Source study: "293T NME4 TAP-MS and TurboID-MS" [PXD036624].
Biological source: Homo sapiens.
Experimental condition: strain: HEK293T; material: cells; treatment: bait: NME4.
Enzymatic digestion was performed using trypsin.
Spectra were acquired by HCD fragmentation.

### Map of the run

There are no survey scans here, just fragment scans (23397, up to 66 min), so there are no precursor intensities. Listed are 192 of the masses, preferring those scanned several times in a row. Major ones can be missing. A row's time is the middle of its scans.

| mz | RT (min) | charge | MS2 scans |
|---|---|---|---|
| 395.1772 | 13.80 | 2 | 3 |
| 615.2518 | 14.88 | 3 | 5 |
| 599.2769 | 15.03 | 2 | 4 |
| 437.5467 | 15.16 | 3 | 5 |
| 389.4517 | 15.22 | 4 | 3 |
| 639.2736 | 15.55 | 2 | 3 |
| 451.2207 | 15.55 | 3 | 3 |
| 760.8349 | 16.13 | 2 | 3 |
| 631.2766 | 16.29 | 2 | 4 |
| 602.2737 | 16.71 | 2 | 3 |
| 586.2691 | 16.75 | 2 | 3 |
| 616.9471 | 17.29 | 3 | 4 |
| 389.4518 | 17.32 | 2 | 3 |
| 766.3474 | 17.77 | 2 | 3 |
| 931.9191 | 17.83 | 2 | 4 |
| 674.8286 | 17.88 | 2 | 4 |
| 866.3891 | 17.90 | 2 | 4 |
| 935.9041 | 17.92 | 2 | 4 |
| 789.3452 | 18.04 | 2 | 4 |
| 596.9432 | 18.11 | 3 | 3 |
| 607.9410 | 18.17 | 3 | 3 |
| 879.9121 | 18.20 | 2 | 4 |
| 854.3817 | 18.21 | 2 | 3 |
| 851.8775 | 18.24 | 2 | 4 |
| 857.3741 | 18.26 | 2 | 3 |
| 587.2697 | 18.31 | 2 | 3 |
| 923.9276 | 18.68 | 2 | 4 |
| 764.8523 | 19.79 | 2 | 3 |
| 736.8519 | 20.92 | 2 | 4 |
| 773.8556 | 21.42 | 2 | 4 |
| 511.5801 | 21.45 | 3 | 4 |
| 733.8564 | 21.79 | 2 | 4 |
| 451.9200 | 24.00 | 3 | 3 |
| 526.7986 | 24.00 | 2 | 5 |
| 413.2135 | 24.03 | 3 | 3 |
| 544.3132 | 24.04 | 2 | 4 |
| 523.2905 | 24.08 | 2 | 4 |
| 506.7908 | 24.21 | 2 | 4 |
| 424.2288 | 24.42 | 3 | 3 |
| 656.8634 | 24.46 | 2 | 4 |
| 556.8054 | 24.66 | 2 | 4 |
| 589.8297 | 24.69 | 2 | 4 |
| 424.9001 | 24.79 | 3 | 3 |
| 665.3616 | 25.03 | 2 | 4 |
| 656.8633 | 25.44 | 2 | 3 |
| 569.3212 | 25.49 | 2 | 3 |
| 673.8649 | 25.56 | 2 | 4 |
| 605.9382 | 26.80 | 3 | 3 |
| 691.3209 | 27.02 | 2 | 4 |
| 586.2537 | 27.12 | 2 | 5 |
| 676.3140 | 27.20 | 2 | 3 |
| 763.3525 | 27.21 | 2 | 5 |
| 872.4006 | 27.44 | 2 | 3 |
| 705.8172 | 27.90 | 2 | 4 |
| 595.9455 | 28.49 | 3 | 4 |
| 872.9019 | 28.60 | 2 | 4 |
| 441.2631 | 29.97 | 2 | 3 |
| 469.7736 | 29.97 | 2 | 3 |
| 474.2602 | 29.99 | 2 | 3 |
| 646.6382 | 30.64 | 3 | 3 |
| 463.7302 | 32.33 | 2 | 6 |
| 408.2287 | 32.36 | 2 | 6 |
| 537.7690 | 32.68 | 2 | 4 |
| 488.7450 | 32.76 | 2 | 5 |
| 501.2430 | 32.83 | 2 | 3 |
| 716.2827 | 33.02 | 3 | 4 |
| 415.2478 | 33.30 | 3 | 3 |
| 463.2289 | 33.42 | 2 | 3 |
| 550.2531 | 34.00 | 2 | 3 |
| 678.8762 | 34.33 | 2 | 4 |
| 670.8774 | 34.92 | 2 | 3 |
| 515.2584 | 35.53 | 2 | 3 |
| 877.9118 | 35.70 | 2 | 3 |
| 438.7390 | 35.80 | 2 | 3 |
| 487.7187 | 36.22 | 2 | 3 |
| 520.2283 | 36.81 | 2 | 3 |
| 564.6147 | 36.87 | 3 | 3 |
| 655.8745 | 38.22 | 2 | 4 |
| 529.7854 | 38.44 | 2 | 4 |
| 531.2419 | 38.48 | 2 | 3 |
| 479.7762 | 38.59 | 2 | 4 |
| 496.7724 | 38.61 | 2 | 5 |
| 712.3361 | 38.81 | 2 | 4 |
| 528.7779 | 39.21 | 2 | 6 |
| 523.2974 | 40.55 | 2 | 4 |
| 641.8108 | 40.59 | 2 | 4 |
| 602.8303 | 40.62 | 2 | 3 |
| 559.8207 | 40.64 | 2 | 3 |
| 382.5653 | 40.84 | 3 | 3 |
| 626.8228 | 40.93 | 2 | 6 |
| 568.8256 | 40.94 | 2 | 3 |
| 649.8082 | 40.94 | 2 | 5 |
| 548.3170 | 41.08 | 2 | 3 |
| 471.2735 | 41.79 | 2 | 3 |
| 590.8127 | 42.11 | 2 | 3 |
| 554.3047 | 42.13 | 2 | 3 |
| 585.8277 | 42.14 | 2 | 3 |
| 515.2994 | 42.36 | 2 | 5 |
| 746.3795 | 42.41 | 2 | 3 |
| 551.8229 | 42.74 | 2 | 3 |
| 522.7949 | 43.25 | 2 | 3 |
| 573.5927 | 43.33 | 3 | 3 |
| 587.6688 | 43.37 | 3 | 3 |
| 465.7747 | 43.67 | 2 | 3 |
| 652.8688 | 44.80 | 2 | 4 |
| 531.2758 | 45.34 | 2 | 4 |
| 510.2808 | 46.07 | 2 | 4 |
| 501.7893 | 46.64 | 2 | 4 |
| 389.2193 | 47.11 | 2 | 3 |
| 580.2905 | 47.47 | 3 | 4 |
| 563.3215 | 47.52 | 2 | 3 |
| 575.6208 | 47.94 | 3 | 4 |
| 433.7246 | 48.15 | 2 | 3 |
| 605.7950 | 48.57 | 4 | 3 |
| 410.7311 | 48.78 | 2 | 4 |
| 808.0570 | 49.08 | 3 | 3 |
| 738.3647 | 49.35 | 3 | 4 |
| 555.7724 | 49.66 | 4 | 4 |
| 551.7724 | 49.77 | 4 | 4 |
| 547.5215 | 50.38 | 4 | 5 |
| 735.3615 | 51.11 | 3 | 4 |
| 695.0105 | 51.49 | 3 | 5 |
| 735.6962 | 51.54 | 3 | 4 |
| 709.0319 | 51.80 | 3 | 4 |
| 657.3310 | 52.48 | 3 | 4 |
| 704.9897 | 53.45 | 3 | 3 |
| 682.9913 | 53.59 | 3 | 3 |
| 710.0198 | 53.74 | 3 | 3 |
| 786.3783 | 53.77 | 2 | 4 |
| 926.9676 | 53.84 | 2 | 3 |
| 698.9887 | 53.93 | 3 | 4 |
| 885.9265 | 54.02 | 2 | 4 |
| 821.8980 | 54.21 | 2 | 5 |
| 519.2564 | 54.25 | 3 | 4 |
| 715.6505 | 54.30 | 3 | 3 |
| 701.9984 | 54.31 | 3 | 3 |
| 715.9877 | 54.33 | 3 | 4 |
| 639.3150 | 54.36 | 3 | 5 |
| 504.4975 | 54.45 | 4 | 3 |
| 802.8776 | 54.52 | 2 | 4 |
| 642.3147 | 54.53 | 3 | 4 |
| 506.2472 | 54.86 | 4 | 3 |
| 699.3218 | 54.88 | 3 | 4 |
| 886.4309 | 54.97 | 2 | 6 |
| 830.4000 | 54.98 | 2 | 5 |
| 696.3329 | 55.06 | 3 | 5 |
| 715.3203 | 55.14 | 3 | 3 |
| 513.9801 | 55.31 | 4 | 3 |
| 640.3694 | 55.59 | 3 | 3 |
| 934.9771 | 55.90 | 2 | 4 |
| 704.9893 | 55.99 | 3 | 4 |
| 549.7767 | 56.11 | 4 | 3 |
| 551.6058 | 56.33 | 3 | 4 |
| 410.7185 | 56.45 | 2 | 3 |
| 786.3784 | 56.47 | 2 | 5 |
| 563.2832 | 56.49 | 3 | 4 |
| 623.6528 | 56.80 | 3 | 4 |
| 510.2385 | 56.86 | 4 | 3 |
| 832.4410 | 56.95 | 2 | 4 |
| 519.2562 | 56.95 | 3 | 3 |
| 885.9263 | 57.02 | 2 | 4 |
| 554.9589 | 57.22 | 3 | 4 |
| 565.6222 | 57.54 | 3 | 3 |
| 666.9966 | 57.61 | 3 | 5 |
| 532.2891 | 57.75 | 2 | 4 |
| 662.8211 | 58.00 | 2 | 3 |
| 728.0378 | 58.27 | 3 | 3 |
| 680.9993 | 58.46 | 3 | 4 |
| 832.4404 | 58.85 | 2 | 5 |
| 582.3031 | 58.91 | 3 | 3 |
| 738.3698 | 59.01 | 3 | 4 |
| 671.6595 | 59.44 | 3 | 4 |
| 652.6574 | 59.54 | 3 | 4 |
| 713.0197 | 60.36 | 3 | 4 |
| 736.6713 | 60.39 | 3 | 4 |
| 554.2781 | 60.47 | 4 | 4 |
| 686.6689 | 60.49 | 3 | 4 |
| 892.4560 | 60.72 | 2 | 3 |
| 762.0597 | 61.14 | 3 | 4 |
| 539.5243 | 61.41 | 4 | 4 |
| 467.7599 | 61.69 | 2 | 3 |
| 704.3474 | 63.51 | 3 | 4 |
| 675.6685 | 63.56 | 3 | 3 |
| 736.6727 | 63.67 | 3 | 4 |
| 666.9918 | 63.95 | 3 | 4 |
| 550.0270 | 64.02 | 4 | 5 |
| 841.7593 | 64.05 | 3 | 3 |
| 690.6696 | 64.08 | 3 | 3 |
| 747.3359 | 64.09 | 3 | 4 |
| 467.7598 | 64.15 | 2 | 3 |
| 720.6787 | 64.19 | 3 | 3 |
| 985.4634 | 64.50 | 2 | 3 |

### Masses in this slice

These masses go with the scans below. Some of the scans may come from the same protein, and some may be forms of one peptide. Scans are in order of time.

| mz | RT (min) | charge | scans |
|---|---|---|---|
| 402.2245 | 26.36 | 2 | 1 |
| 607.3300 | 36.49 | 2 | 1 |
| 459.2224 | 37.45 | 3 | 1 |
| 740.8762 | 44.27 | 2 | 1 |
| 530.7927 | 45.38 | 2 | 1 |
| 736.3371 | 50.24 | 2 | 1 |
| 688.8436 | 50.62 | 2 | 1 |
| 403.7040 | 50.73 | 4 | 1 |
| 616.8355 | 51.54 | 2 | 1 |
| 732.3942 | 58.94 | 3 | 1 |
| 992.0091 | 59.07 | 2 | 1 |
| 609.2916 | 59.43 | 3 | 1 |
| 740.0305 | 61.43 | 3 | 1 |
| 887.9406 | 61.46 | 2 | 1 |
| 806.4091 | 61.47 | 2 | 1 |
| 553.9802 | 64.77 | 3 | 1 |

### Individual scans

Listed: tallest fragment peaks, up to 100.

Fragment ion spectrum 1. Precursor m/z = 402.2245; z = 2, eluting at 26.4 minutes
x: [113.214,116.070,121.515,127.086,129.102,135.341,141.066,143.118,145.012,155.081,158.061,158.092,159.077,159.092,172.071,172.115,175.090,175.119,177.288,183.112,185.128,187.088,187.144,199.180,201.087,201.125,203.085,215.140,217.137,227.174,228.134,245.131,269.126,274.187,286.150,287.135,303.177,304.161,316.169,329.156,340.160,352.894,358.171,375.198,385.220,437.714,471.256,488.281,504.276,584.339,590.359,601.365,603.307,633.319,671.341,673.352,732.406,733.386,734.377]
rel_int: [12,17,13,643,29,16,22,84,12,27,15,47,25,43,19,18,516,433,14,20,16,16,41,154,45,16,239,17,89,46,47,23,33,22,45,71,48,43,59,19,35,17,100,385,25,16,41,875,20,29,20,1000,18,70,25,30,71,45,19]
Sequences that fit:
  AMIIAER [0.99]
Source protein: Small ribosomal subunit protein mS34 (MRPS34, P82930)
Peak assignments: y1 175.12, y2 304.16, y3 375.20, y4 488.28, y5 601.37, y6 732.41, b2 203.09, b3 316.17, y1-NH3 158.09, y2-H2O 286.15, y2-NH3 287.14, y3-NH3 358.17, y4-NH3 471.26, y5-NH3 584.34, a2 175.09, int IA 185.13, int II-CO 199.18, int AE 201.09, int MI-CO 217.14, int II 227.17, int MI 245.13

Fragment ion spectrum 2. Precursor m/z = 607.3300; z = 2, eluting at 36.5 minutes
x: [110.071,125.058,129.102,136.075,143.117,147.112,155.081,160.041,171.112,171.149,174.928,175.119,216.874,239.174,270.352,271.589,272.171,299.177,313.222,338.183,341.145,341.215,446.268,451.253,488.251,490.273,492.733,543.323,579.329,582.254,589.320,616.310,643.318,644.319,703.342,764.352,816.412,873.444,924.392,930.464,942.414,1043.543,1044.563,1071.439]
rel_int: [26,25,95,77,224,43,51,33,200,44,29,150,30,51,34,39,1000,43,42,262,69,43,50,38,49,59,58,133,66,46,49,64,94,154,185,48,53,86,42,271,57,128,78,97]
Sequences that fit:
  AVLGGLSQTDPR [0.99]
Source protein: Protein phosphatase PTC7 homolog (PPTC7, Q8NI37)
Peak assignments: y1 175.12, y2 272.17, y4 488.25, y5 616.31, y6 703.34, y7 816.41, y8 873.44, y9 930.46, y10 1043.54, b2 171.11, b4 341.22, a2 143.12, a4 313.22

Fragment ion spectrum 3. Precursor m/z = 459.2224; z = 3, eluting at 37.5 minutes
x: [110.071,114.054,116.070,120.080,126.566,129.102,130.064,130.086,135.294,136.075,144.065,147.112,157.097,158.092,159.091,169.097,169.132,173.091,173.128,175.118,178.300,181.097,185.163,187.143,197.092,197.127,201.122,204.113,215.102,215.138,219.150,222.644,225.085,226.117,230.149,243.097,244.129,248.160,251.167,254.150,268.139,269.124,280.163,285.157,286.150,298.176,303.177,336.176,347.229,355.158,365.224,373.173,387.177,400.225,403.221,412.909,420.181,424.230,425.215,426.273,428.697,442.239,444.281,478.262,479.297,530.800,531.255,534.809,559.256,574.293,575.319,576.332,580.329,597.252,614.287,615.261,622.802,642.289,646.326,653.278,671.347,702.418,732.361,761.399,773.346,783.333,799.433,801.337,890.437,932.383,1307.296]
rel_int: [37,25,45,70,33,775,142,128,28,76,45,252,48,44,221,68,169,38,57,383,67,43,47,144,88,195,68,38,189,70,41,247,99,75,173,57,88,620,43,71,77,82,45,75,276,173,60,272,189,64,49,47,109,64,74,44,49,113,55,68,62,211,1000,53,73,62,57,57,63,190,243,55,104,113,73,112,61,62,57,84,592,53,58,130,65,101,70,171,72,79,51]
Sequences that fit:
  (+42.01)-AEDKEWMPVTK [0.85]
Source protein: Small ribosomal subunit protein uS5 (RPS2, P15880)
Peak assignments: y1 147.11, y2 248.16, y3 347.23, y4 444.28, y4^2 222.64, y5 575.32, y6 761.40, y7 890.44, b1 114.05, b2 243.10, b5 615.26, b6 801.34, b7 932.38, y1-H2O 129.10, y1-NH3 130.09, y2-H2O 230.15, y2-NH3^2 116.07, y4-H2O 426.27, y10-H2O^2 622.80, b2-H2O 225.09, b5-H2O 597.25, b6-H2O 783.33, a2 215.10, a6 773.35, int PVT-H2O 280.16, int PVT 298.18, int EDK-H2O 355.16, int EDK 373.17, immonium W 159.09

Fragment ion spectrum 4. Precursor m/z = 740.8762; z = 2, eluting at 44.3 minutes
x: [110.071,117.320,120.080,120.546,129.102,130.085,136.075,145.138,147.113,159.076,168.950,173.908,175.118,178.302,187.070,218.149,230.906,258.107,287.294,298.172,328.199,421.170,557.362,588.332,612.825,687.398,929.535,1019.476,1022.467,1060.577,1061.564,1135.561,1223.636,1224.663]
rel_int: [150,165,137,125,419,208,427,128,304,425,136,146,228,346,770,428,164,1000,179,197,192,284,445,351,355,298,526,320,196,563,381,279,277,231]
Sequences that fit:
  DAAYMNKVELQAK [0.99]
Source protein: Keratin, type II cytoskeletal 6A (KRT6A, P02538) (or a close relative), a common contaminant
Peak assignments: y1 147.11, y2 218.15, y5 588.33, y6 687.40, y8 929.54, y9 1060.58, y10 1223.64, b2 187.07, b3 258.11, b4 421.17, b9 1022.47, y1-H2O 129.10, y1-NH3 130.09, y3-H2O 328.20, a2 159.08, immonium Y 136.08

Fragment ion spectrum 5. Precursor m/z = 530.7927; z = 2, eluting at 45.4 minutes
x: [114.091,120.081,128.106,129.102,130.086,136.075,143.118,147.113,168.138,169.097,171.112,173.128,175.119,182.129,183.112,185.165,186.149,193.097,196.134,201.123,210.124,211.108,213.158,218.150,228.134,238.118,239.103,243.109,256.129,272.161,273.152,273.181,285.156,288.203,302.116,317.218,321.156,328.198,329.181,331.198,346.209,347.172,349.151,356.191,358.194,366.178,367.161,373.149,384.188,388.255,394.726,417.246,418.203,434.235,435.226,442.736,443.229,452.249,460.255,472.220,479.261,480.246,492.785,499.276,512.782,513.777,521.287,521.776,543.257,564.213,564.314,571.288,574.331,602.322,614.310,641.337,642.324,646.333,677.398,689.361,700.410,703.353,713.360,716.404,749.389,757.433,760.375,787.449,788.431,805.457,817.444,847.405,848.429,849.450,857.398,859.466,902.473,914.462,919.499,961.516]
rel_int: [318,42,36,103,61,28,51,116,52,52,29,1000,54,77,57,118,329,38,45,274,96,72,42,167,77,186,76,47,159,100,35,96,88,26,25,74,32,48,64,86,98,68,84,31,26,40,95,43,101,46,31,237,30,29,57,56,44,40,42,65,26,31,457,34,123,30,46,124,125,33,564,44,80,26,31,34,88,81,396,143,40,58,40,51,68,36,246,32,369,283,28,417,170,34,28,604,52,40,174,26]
Sequences that fit:
  (+42.01)-VNQLFAQAK [0.30]
Source protein: Protein GUCD1 (GUCD1, Q96NT3), if the peptide is right
Peak assignments: y1 147.11, y2 218.15, y3 346.21, y4 417.25, y5 564.31, y6 677.40, y7 805.46, y8 919.50, y8^2 460.26, b2 256.13, b3 384.19, y1-H2O 129.10, y1-NH3 130.09, y2-NH3 201.12, y3-H2O 328.20, y3-NH3 329.18, y7-NH3 788.43, y8-NH3 902.47, b2-H2O 238.12, b2-NH3 239.10, b3-H2O 366.18, b3-NH3 367.16, b4-H2O 479.26, b4-NH3 480.25, a1 114.09, a2 228.13, a3 356.19, int FAQ 347.17, immonium F 120.08

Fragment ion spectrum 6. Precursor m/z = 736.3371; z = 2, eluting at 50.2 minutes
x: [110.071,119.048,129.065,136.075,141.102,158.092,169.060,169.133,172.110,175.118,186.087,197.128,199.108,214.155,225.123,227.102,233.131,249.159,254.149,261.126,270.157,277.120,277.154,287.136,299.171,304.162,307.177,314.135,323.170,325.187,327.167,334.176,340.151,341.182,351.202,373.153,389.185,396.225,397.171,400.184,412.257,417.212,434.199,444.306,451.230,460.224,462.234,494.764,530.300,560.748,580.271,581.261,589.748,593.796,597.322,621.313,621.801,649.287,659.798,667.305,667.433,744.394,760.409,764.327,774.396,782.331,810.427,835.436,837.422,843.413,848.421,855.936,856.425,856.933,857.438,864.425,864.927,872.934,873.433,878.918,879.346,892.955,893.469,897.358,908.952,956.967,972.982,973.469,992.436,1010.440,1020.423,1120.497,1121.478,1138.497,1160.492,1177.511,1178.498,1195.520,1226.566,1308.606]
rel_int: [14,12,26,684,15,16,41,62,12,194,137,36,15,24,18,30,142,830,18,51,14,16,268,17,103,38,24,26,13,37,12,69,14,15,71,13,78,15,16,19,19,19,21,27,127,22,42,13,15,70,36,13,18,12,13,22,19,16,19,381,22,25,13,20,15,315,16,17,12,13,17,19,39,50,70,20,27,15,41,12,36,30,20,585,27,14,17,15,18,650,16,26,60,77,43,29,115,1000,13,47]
Sequences that fit:
  YLGQLDDSEFER [0.99]
Source protein: Protein GUCD1 (GUCD1, Q96NT3)
Peak assignments: y1 175.12, y2 304.16, y3 451.23, y4 580.27, y5 667.31, y6 782.33, y7 897.36, y8 1010.44, y9 1138.50, y10 1195.52, y11 1308.61, b2 277.15, b3 334.18, b4 462.23, y1-NH3 158.09, y2-NH3 287.14, y3-NH3 434.20, y5-H2O 649.29, y6-H2O 764.33, y7-H2O 879.35, y8-H2O 992.44, y9-H2O 1120.50, y9-NH3 1121.48, y9-H2O^2 560.75, y10-H2O 1177.51, y10-NH3 1178.50, y10-NH3^2 589.75, a2 249.16, int GQ 186.09, int EF 277.12, int LGQ 299.17, int LGQL 412.26, immonium Y 136.08

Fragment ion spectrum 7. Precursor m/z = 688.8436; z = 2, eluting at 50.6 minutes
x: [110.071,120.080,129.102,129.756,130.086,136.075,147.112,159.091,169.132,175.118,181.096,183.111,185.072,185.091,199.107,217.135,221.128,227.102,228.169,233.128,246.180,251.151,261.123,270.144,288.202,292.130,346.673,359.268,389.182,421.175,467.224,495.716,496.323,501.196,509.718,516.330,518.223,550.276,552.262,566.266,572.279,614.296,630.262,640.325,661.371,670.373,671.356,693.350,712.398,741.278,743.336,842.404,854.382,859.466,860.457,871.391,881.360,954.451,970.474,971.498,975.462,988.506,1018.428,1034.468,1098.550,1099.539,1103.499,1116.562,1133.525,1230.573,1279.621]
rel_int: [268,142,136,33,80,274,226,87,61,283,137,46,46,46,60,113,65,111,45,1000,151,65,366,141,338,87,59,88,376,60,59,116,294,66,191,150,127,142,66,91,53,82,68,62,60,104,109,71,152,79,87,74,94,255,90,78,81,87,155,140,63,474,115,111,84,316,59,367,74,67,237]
Sequences that fit:
  PYQEFTDHLVK [0.99]
Source protein: Small ribosomal subunit protein uS5 (RPS2, P15880)
Peak assignments: y1 147.11, y2 246.18, y3 359.27, y4 496.32, y6 712.40, y7 859.47, y8 988.51, y9 1116.56, y10 1279.62, y10^2 640.33, b2 261.12, b3 389.18, b4 518.22, b7 881.36, b8 1018.43, b8^2 509.72, b9^2 566.27, b10 1230.57, y1-H2O 129.10, y1-NH3 130.09, y2-H2O 228.17, y8-NH3 971.50, y9-H2O 1098.55, y9-NH3 1099.54, y9-NH3^2 550.28, b4-NH3 501.20, a2 233.13, int HL 251.15, int YQ 292.13, int TDHL 467.22, immonium H 110.07, immonium F 120.08, immonium Y 136.08

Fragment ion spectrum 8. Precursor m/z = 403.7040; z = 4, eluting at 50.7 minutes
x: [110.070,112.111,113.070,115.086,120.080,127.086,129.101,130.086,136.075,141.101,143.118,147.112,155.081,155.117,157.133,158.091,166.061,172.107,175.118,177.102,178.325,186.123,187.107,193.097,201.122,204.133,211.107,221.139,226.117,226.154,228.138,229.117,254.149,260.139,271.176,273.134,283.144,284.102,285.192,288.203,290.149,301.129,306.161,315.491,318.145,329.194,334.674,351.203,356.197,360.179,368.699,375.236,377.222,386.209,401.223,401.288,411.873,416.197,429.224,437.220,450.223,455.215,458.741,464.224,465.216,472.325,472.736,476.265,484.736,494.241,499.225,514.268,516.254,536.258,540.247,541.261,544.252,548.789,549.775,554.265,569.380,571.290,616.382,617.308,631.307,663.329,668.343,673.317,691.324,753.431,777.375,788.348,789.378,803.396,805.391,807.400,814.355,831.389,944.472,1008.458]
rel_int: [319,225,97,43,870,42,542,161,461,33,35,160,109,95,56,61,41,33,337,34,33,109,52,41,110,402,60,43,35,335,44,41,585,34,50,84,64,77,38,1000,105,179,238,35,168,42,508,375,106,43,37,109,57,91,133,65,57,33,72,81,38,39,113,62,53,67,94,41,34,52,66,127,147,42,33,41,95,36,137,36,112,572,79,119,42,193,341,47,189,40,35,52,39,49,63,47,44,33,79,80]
Sequences that fit:
  (+26.02)-INFDKYHPGYFGK [0.90]
Source protein: Large ribosomal subunit protein uL15 (RPL27A, P46776)
Peak assignments: y1 147.11, y2 204.13, y3 351.20, y4 514.27, y5 571.29, y6 668.34, y6^2 334.67, y7 805.39, y8^2 484.74, y9^2 548.79, b2 254.15, b3 401.22, b4 516.25, b6 807.40, b7 944.47, b7^2 472.74, b7^3 315.49, b9^2 549.78, b10^2 631.31, y1-H2O 129.10, y1-NH3 130.09, y2-H2O 186.12, y2-NH3 187.11, y5-NH3 554.27, b4-NH3 499.23, b6-H2O 789.38, b7-NH3^2 464.22, b9-NH3^2 541.26, a1 112.11, a2 226.15, int PG-CO 127.09, int PG 155.08, int YH-CO 273.13, int YH 301.13, int PGY 318.15, int KYH 429.22, int PGYF 465.22, int DKYH 544.25, immonium H 110.07, immonium F 120.08, immonium Y 136.08

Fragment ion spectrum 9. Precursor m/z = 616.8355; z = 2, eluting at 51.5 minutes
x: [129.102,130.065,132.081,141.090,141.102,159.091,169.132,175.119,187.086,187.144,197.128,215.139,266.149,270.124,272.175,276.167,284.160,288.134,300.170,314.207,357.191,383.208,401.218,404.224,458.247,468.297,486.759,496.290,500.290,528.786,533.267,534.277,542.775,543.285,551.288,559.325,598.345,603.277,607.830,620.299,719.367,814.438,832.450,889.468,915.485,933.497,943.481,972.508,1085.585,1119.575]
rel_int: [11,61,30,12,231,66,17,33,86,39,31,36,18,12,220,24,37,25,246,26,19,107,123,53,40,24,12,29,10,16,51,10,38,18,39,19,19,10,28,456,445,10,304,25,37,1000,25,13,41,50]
Sequences that fit:
  LWTLVSEQTR [0.99]
Source protein: Large ribosomal subunit protein uL15 (RPL27A, P46776)
Peak assignments: y1 175.12, y2 276.17, y3 404.22, y4 533.27, y5 620.30, y6 719.37, y7 832.45, y8 933.50, y9 1119.58, b2 300.17, b3 401.22, y5-NH3 603.28, y7-H2O 814.44, y8-H2O 915.49, y8-H2O^2 458.25, y9-H2O^2 551.29, b3-H2O 383.21, b4-H2O 496.29, a2 272.18, precursor-H2O^2 607.83, int TL-CO 187.14, int TL-H2O 197.13, int TL 215.14, int WT-H2O 270.12, int WT 288.13, int TLV 314.21, int WTLV 500.29, immonium W 159.09

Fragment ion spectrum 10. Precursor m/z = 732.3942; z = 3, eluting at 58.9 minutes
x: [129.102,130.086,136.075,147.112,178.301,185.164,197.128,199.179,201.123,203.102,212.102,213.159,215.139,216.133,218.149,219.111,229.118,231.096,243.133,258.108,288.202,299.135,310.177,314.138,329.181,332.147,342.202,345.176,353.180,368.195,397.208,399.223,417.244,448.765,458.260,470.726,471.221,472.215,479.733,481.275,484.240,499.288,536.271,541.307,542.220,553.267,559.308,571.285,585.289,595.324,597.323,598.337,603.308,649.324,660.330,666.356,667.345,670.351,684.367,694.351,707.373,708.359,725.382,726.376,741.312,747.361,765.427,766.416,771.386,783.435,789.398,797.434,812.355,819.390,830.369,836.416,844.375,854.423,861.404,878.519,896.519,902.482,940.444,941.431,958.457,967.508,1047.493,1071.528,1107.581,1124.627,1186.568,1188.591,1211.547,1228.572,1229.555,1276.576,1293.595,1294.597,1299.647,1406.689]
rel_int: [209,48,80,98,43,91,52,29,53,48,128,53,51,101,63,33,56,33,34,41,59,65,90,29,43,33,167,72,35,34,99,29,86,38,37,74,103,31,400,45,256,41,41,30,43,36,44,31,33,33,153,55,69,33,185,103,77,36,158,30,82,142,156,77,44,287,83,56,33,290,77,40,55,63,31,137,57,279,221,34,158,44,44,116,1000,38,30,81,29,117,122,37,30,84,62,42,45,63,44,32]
Sequences that fit:
  LVGQGASAVLLDLPNSGGEAQAK [0.99]
Source protein: 3-hydroxyacyl-CoA dehydrogenase type-2 (HSD17B10, Q99714)
Peak assignments: y1 147.11, y2 218.15, y4 417.24, y6 603.31, y7 660.33, y8 747.36, y9 861.40, y10 958.46, y10^2 479.73, y11^2 536.27, y12 1186.57, y13 1299.65, b2 213.16, b8 684.37, b9 783.44, b10 896.52, b12 1124.63, y1-H2O 129.10, y1-NH3 130.09, y2-NH3 201.12, y3-NH3 329.18, y9-NH3 844.38, y10-H2O 940.44, y10-NH3 941.43, y10-H2O^2 470.73, y10-NH3^2 471.22, b7-H2O 595.32, b8-H2O 666.36, b8-NH3 667.35, b9-H2O 765.43, a2 185.16, int PN 212.10, int LD 229.12, int GEA 258.11, int PNS 299.14, int LLD 342.20, int PNSGGE 542.22

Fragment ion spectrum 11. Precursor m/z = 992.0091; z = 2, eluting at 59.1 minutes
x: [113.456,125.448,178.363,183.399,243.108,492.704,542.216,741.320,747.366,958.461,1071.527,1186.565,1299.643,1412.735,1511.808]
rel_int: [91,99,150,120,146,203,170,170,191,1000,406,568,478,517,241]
Relative to scan 10, the neutral mass is about 212.16 Da lighter. Recurring here: scan 10's y8, y10, y12 and y13.
Sequences that fit:
  GQGASAVLLDLPNSGGEAQAK [0.90]
Source protein: 3-hydroxyacyl-CoA dehydrogenase type-2 (HSD17B10, Q99714)
Peak assignments: y8 747.37, y10 958.46, y11 1071.53, y12 1186.57, y13 1299.64, y14 1412.74, y15 1511.81, b3 243.11, int PNSGGE 542.22

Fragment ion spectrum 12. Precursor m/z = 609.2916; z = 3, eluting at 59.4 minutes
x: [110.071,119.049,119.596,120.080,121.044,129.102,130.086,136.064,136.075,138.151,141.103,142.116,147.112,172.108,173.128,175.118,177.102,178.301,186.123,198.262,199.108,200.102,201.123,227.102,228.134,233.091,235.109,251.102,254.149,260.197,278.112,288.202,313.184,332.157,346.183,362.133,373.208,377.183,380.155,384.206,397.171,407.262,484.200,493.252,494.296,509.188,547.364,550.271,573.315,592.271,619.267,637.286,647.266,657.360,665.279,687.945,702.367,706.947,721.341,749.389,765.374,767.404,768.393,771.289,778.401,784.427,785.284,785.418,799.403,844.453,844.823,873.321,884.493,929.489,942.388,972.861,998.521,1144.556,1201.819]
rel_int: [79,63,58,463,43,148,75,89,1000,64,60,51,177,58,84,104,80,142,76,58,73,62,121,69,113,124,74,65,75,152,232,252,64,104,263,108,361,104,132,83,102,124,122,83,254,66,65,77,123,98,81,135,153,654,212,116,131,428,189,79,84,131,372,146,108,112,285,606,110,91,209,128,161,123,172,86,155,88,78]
Sequences that fit:
  YSEEGVYNVQYSFIK [0.99]
Source protein: Palmitoyl-protein thioesterase ABHD10, mitochondrial (ABHD10, Q9NUJ1)
Peak assignments: y1 147.11, y2 260.20, y3 407.26, y4 494.30, y5 657.36, y6 785.42, y7 884.49, y8 998.52, b2 251.10, b4 509.19, b6 665.28, b8 942.39, y1-H2O 129.10, y1-NH3 130.09, y6-H2O 767.40, y6-NH3 768.39, y6-H2O^2 384.21, y9-NH3 1144.56, b2-H2O 233.09, b3-H2O 362.13, b6-H2O 647.27, a6 637.29, int VQ 228.13, int SF 235.11, int YN 278.11, int VYN 377.18, immonium F 120.08, immonium Y 136.08

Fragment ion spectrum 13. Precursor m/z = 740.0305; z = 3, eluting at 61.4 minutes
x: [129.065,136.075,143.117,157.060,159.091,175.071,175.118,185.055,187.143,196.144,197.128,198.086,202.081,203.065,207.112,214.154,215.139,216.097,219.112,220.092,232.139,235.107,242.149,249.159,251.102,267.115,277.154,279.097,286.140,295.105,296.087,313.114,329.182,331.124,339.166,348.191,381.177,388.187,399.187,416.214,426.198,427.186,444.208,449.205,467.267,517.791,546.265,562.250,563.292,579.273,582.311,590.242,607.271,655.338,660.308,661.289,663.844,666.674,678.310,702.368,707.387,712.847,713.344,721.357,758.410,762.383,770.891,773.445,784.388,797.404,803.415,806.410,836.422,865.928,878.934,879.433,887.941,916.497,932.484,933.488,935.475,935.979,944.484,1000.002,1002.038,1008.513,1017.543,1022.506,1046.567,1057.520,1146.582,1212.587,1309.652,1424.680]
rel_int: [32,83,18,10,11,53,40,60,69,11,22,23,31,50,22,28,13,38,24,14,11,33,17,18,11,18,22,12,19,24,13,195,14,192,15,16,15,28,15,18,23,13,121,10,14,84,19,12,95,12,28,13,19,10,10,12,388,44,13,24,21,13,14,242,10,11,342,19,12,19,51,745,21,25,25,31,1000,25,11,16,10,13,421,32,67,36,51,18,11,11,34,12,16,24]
Sequences that fit:
  DSQLYAVDYETLTRPFSGR [0.99]
Source protein: Small ribosomal subunit protein mS34 (MRPS34, P82930)
Peak assignments: y1 175.12, y2 232.14, y5 563.29, y8^2 467.27, y9^2 517.79, y10^2 582.31, y11^2 663.84, y12^2 721.36, y13^2 770.89, y14^2 806.41, y15^2 887.94, y16^2 944.48, y17^2 1008.51, b2 203.07, b3 331.12, b4 444.21, b5 607.27, b6 678.31, y5-NH3 546.27, y6-NH3 702.37, y7-NH3 803.42, y8-NH3 916.50, y9-NH3 1017.54, y10-NH3 1146.58, y11-NH3 1309.65, y12-NH3 1424.68, y12-NH3^2 712.85, y13-NH3^2 762.38, y14-H2O^2 797.40, y15-H2O^2 878.93, y15-NH3^2 879.43, y16-H2O^2 935.48, y17-NH3^2 1000.00, b2-H2O 185.06, b3-H2O 313.11, b4-H2O 426.20, b4-NH3 427.19, b5-NH3 590.24, b6-NH3 661.29, a2 175.07, a4 416.21, a5 579.27, int TL-CO 187.14, int TL-H2O 197.13, int SQ-H2O 198.09, int YA-CO 207.11, int QL-CO 214.15, int TL 215.14, int SQ 216.10, int YA 235.11, int QL 242.15, int LY-CO 249.16, int DY-CO 251.10, int LY 277.15, int DY 279.10, int AVD 286.14, int SQL 329.18, int LYA 348.19, int YAVD 449.21, immonium Y 136.08, y12-NH3^2 13C 713.34, y16-H2O^2 13C 935.98

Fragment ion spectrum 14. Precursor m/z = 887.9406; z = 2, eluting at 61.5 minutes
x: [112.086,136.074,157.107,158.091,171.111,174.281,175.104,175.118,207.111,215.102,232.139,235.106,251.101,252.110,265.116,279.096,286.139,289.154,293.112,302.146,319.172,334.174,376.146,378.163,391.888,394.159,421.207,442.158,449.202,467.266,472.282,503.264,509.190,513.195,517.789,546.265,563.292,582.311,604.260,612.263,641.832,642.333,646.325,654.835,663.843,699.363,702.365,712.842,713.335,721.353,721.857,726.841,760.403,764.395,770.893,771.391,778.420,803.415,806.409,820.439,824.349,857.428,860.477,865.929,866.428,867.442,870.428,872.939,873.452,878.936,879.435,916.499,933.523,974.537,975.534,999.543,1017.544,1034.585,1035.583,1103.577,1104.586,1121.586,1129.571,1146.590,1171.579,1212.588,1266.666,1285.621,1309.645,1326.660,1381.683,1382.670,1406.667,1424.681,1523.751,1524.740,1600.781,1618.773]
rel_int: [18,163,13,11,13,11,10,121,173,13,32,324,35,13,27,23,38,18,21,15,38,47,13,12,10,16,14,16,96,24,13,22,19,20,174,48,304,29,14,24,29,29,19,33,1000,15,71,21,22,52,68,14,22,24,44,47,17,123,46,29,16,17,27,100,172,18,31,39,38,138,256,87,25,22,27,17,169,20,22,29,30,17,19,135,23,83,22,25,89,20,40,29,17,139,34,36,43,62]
Relative to scan 13, this peptide measures about 443.20 Da lighter. Shared peaks include that scan's y5, y8^2, y9^2, y10^2, y11^2, y12^2, y13^2 and y14^2. Moved by the same mass: that scan's b6 to 235.11 (b2 here).
Sequences that fit:
  YAVDYETLTRPFSGR [0.99]
Source protein: Small ribosomal subunit protein mS34 (MRPS34, P82930)
Peak assignments: y1 175.12, y2 232.14, y3 319.17, y5 563.29, y7 820.44, y8 933.52, y8^2 467.27, y9 1034.59, y9^2 517.79, y10^2 582.31, y11 1326.66, y11^2 663.84, y12^2 721.35, y13^2 770.89, y14^2 806.41, b2 235.11, b3 334.17, b4 449.20, b5 612.26, b10 1212.59, b11 1309.65, y1-H2O 157.11, y1-NH3 158.09, y3-NH3 302.15, y5-NH3 546.27, y6-NH3 702.37, y7-NH3 803.42, y8-NH3 916.50, y9-NH3 1017.54, y10-NH3 1146.59, y11-H2O^2 654.84, y12-NH3 1424.68, y12-NH3^2 712.84, y13-NH3 1523.75, b7-H2O 824.35, b11-H2O^2 646.33, a2 207.11, a4 421.21, precursor-H2O^2 878.94, precursor-NH3^2 879.44, int AV 171.11, int VD 215.10, int DY-CO 251.10, int YE-CO 265.12, int DY 279.10, int AVD 286.14, int YE 293.11, int YET-H2O 376.15, int VDY 378.16, int YET 394.16, int DYET 509.19, immonium R-NH3 112.09, immonium Y 136.07, y12^2 13C 721.86, y13^2 13C 771.39, y9 13C 1035.58

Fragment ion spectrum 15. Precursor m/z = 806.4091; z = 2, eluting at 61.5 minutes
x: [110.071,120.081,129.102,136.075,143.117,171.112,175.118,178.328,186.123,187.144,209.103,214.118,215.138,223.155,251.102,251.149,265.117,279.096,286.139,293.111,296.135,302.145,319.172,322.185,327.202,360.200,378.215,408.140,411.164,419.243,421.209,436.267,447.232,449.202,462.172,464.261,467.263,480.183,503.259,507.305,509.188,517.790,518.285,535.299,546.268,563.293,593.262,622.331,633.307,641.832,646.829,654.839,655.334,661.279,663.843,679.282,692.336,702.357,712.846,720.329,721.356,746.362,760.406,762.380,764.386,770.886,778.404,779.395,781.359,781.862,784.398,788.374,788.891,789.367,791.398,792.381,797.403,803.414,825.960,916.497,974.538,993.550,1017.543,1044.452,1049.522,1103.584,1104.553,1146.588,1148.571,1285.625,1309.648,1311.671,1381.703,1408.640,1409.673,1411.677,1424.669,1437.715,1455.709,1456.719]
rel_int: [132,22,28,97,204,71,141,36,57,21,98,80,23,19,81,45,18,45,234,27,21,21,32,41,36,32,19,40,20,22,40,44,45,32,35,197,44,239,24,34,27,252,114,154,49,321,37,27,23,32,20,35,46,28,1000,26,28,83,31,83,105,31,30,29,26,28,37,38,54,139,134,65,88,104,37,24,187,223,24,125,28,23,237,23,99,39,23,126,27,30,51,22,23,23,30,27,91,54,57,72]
Against scan 14, this peptide measures about 163.06 Da lighter. The peaks in common include that scan's y1, y3, y5, y8^2, y9^2, y11^2, y12^2 and y13^2. Shifted by that mass: scan 14's b3 to 171.11 (b2 here), b4 to 286.14 (b3 here), b5 to 449.20 (b4 here), b10 to 1049.52 (b9 here), b11 to 1146.59 (b10 here).
Sequences that fit:
  AVDYETLTRPFSGR [0.99]
Source protein: Small ribosomal subunit protein mS34 (MRPS34, P82930)
Peak assignments: y1 175.12, y3 319.17, y5 563.29, y8^2 467.26, y9^2 517.79, y11^2 663.84, y12^2 721.36, y13^2 770.89, b2 171.11, b3 286.14, b4 449.20, b7 792.38, b9 1049.52, b10 1146.59, b13 1437.72, y3-NH3 302.15, y5-NH3 546.27, y7-NH3 803.41, y8-NH3 916.50, y9-NH3 1017.54, y11-NH3 1309.65, y11-H2O^2 654.84, y11-NH3^2 655.33, y12-NH3 1424.67, y12-NH3^2 712.85, y13-NH3^2 762.38, b6-H2O 661.28, a2 143.12, a4 421.21, a7 764.39, precursor-H2O^2 797.40, int TL-CO 187.14, int TL 215.14, int DY-CO 251.10, int YE-CO 265.12, int DY 279.10, int YE 293.11, int DYE 408.14, int DYET 509.19, immonium F 120.08, immonium Y 136.08

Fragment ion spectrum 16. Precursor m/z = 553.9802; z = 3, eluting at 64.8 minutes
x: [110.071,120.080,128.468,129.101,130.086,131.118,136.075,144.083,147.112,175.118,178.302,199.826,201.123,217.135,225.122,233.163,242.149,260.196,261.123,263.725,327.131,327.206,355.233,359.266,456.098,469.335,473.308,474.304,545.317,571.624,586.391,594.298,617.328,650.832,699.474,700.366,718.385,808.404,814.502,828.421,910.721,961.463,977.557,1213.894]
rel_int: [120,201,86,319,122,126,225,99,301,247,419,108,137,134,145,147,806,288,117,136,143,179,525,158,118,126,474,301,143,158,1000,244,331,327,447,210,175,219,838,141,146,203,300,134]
Sequences that fit:
  IQLFDTQDLINVLK [0.99]
Source protein: FAST kinase domain-containing protein 5, mitochondrial (FASTKD5, Q7L8L6)
Peak assignments: y1 147.11, y2 260.20, y3 359.27, y4 473.31, y5 586.39, y6 699.47, y7 814.50, b2 242.15, b3 355.23, b5 617.33, b8 961.46, y1-H2O 129.10, y1-NH3 130.09, b2-NH3 225.12, b6-H2O 700.37, b7-H2O 828.42, immonium F 120.08

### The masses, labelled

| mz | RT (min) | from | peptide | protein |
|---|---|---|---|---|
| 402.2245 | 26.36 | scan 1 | AMIIAER | MRPS34 |
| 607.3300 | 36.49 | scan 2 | AVLGGLSQTDPR | PPTC7 |
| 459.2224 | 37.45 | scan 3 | (+42.01)-AEDKEWMPVTK | RPS2 |
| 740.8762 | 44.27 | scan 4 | DAAYMNKVELQAK | KRT6A (or a close relative), a contaminant |
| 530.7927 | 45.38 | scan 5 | (+42.01)-VNQLFAQAK (only a guess) | GUCD1, if the peptide is right |
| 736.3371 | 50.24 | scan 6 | YLGQLDDSEFER | GUCD1 |
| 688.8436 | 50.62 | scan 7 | PYQEFTDHLVK | RPS2 |
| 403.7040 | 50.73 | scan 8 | (+26.02)-INFDKYHPGYFGK | RPL27A |
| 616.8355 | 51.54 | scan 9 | LWTLVSEQTR | RPL27A |
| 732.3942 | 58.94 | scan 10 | LVGQGASAVLLDLPNSGGEAQAK | HSD17B10 |
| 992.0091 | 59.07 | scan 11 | GQGASAVLLDLPNSGGEAQAK | HSD17B10 |
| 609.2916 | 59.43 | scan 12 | YSEEGVYNVQYSFIK | ABHD10 |
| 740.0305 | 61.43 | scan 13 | DSQLYAVDYETLTRPFSGR | MRPS34 |
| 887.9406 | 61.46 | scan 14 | YAVDYETLTRPFSGR | MRPS34 |
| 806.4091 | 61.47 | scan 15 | AVDYETLTRPFSGR | MRPS34 |
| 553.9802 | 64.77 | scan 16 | IQLFDTQDLINVLK | FASTKD5 |

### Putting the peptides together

- Scans 1, 13, 14 and 15: 4 peptides of Small ribosomal subunit protein mS34 (MRPS34, P82930). These scans cover residues 30-48 and 172-178 of its 218 residues.
- Scans 3 and 7: 2 peptides of Small ribosomal subunit protein uS5 (RPS2, P15880). These scans cover residues 55-65 and 265-275 of its 293 residues.
- Scans 8 and 9: 2 peptides of Large ribosomal subunit protein uL15 (RPL27A, P46776). These scans cover residues 43-55 and 78-87 of its 148 residues.
- Scans 10 and 11: 2 peptides of 3-hydroxyacyl-CoA dehydrogenase type-2 (HSD17B10, Q99714). These scans cover residues 30-52 of its 261 residues.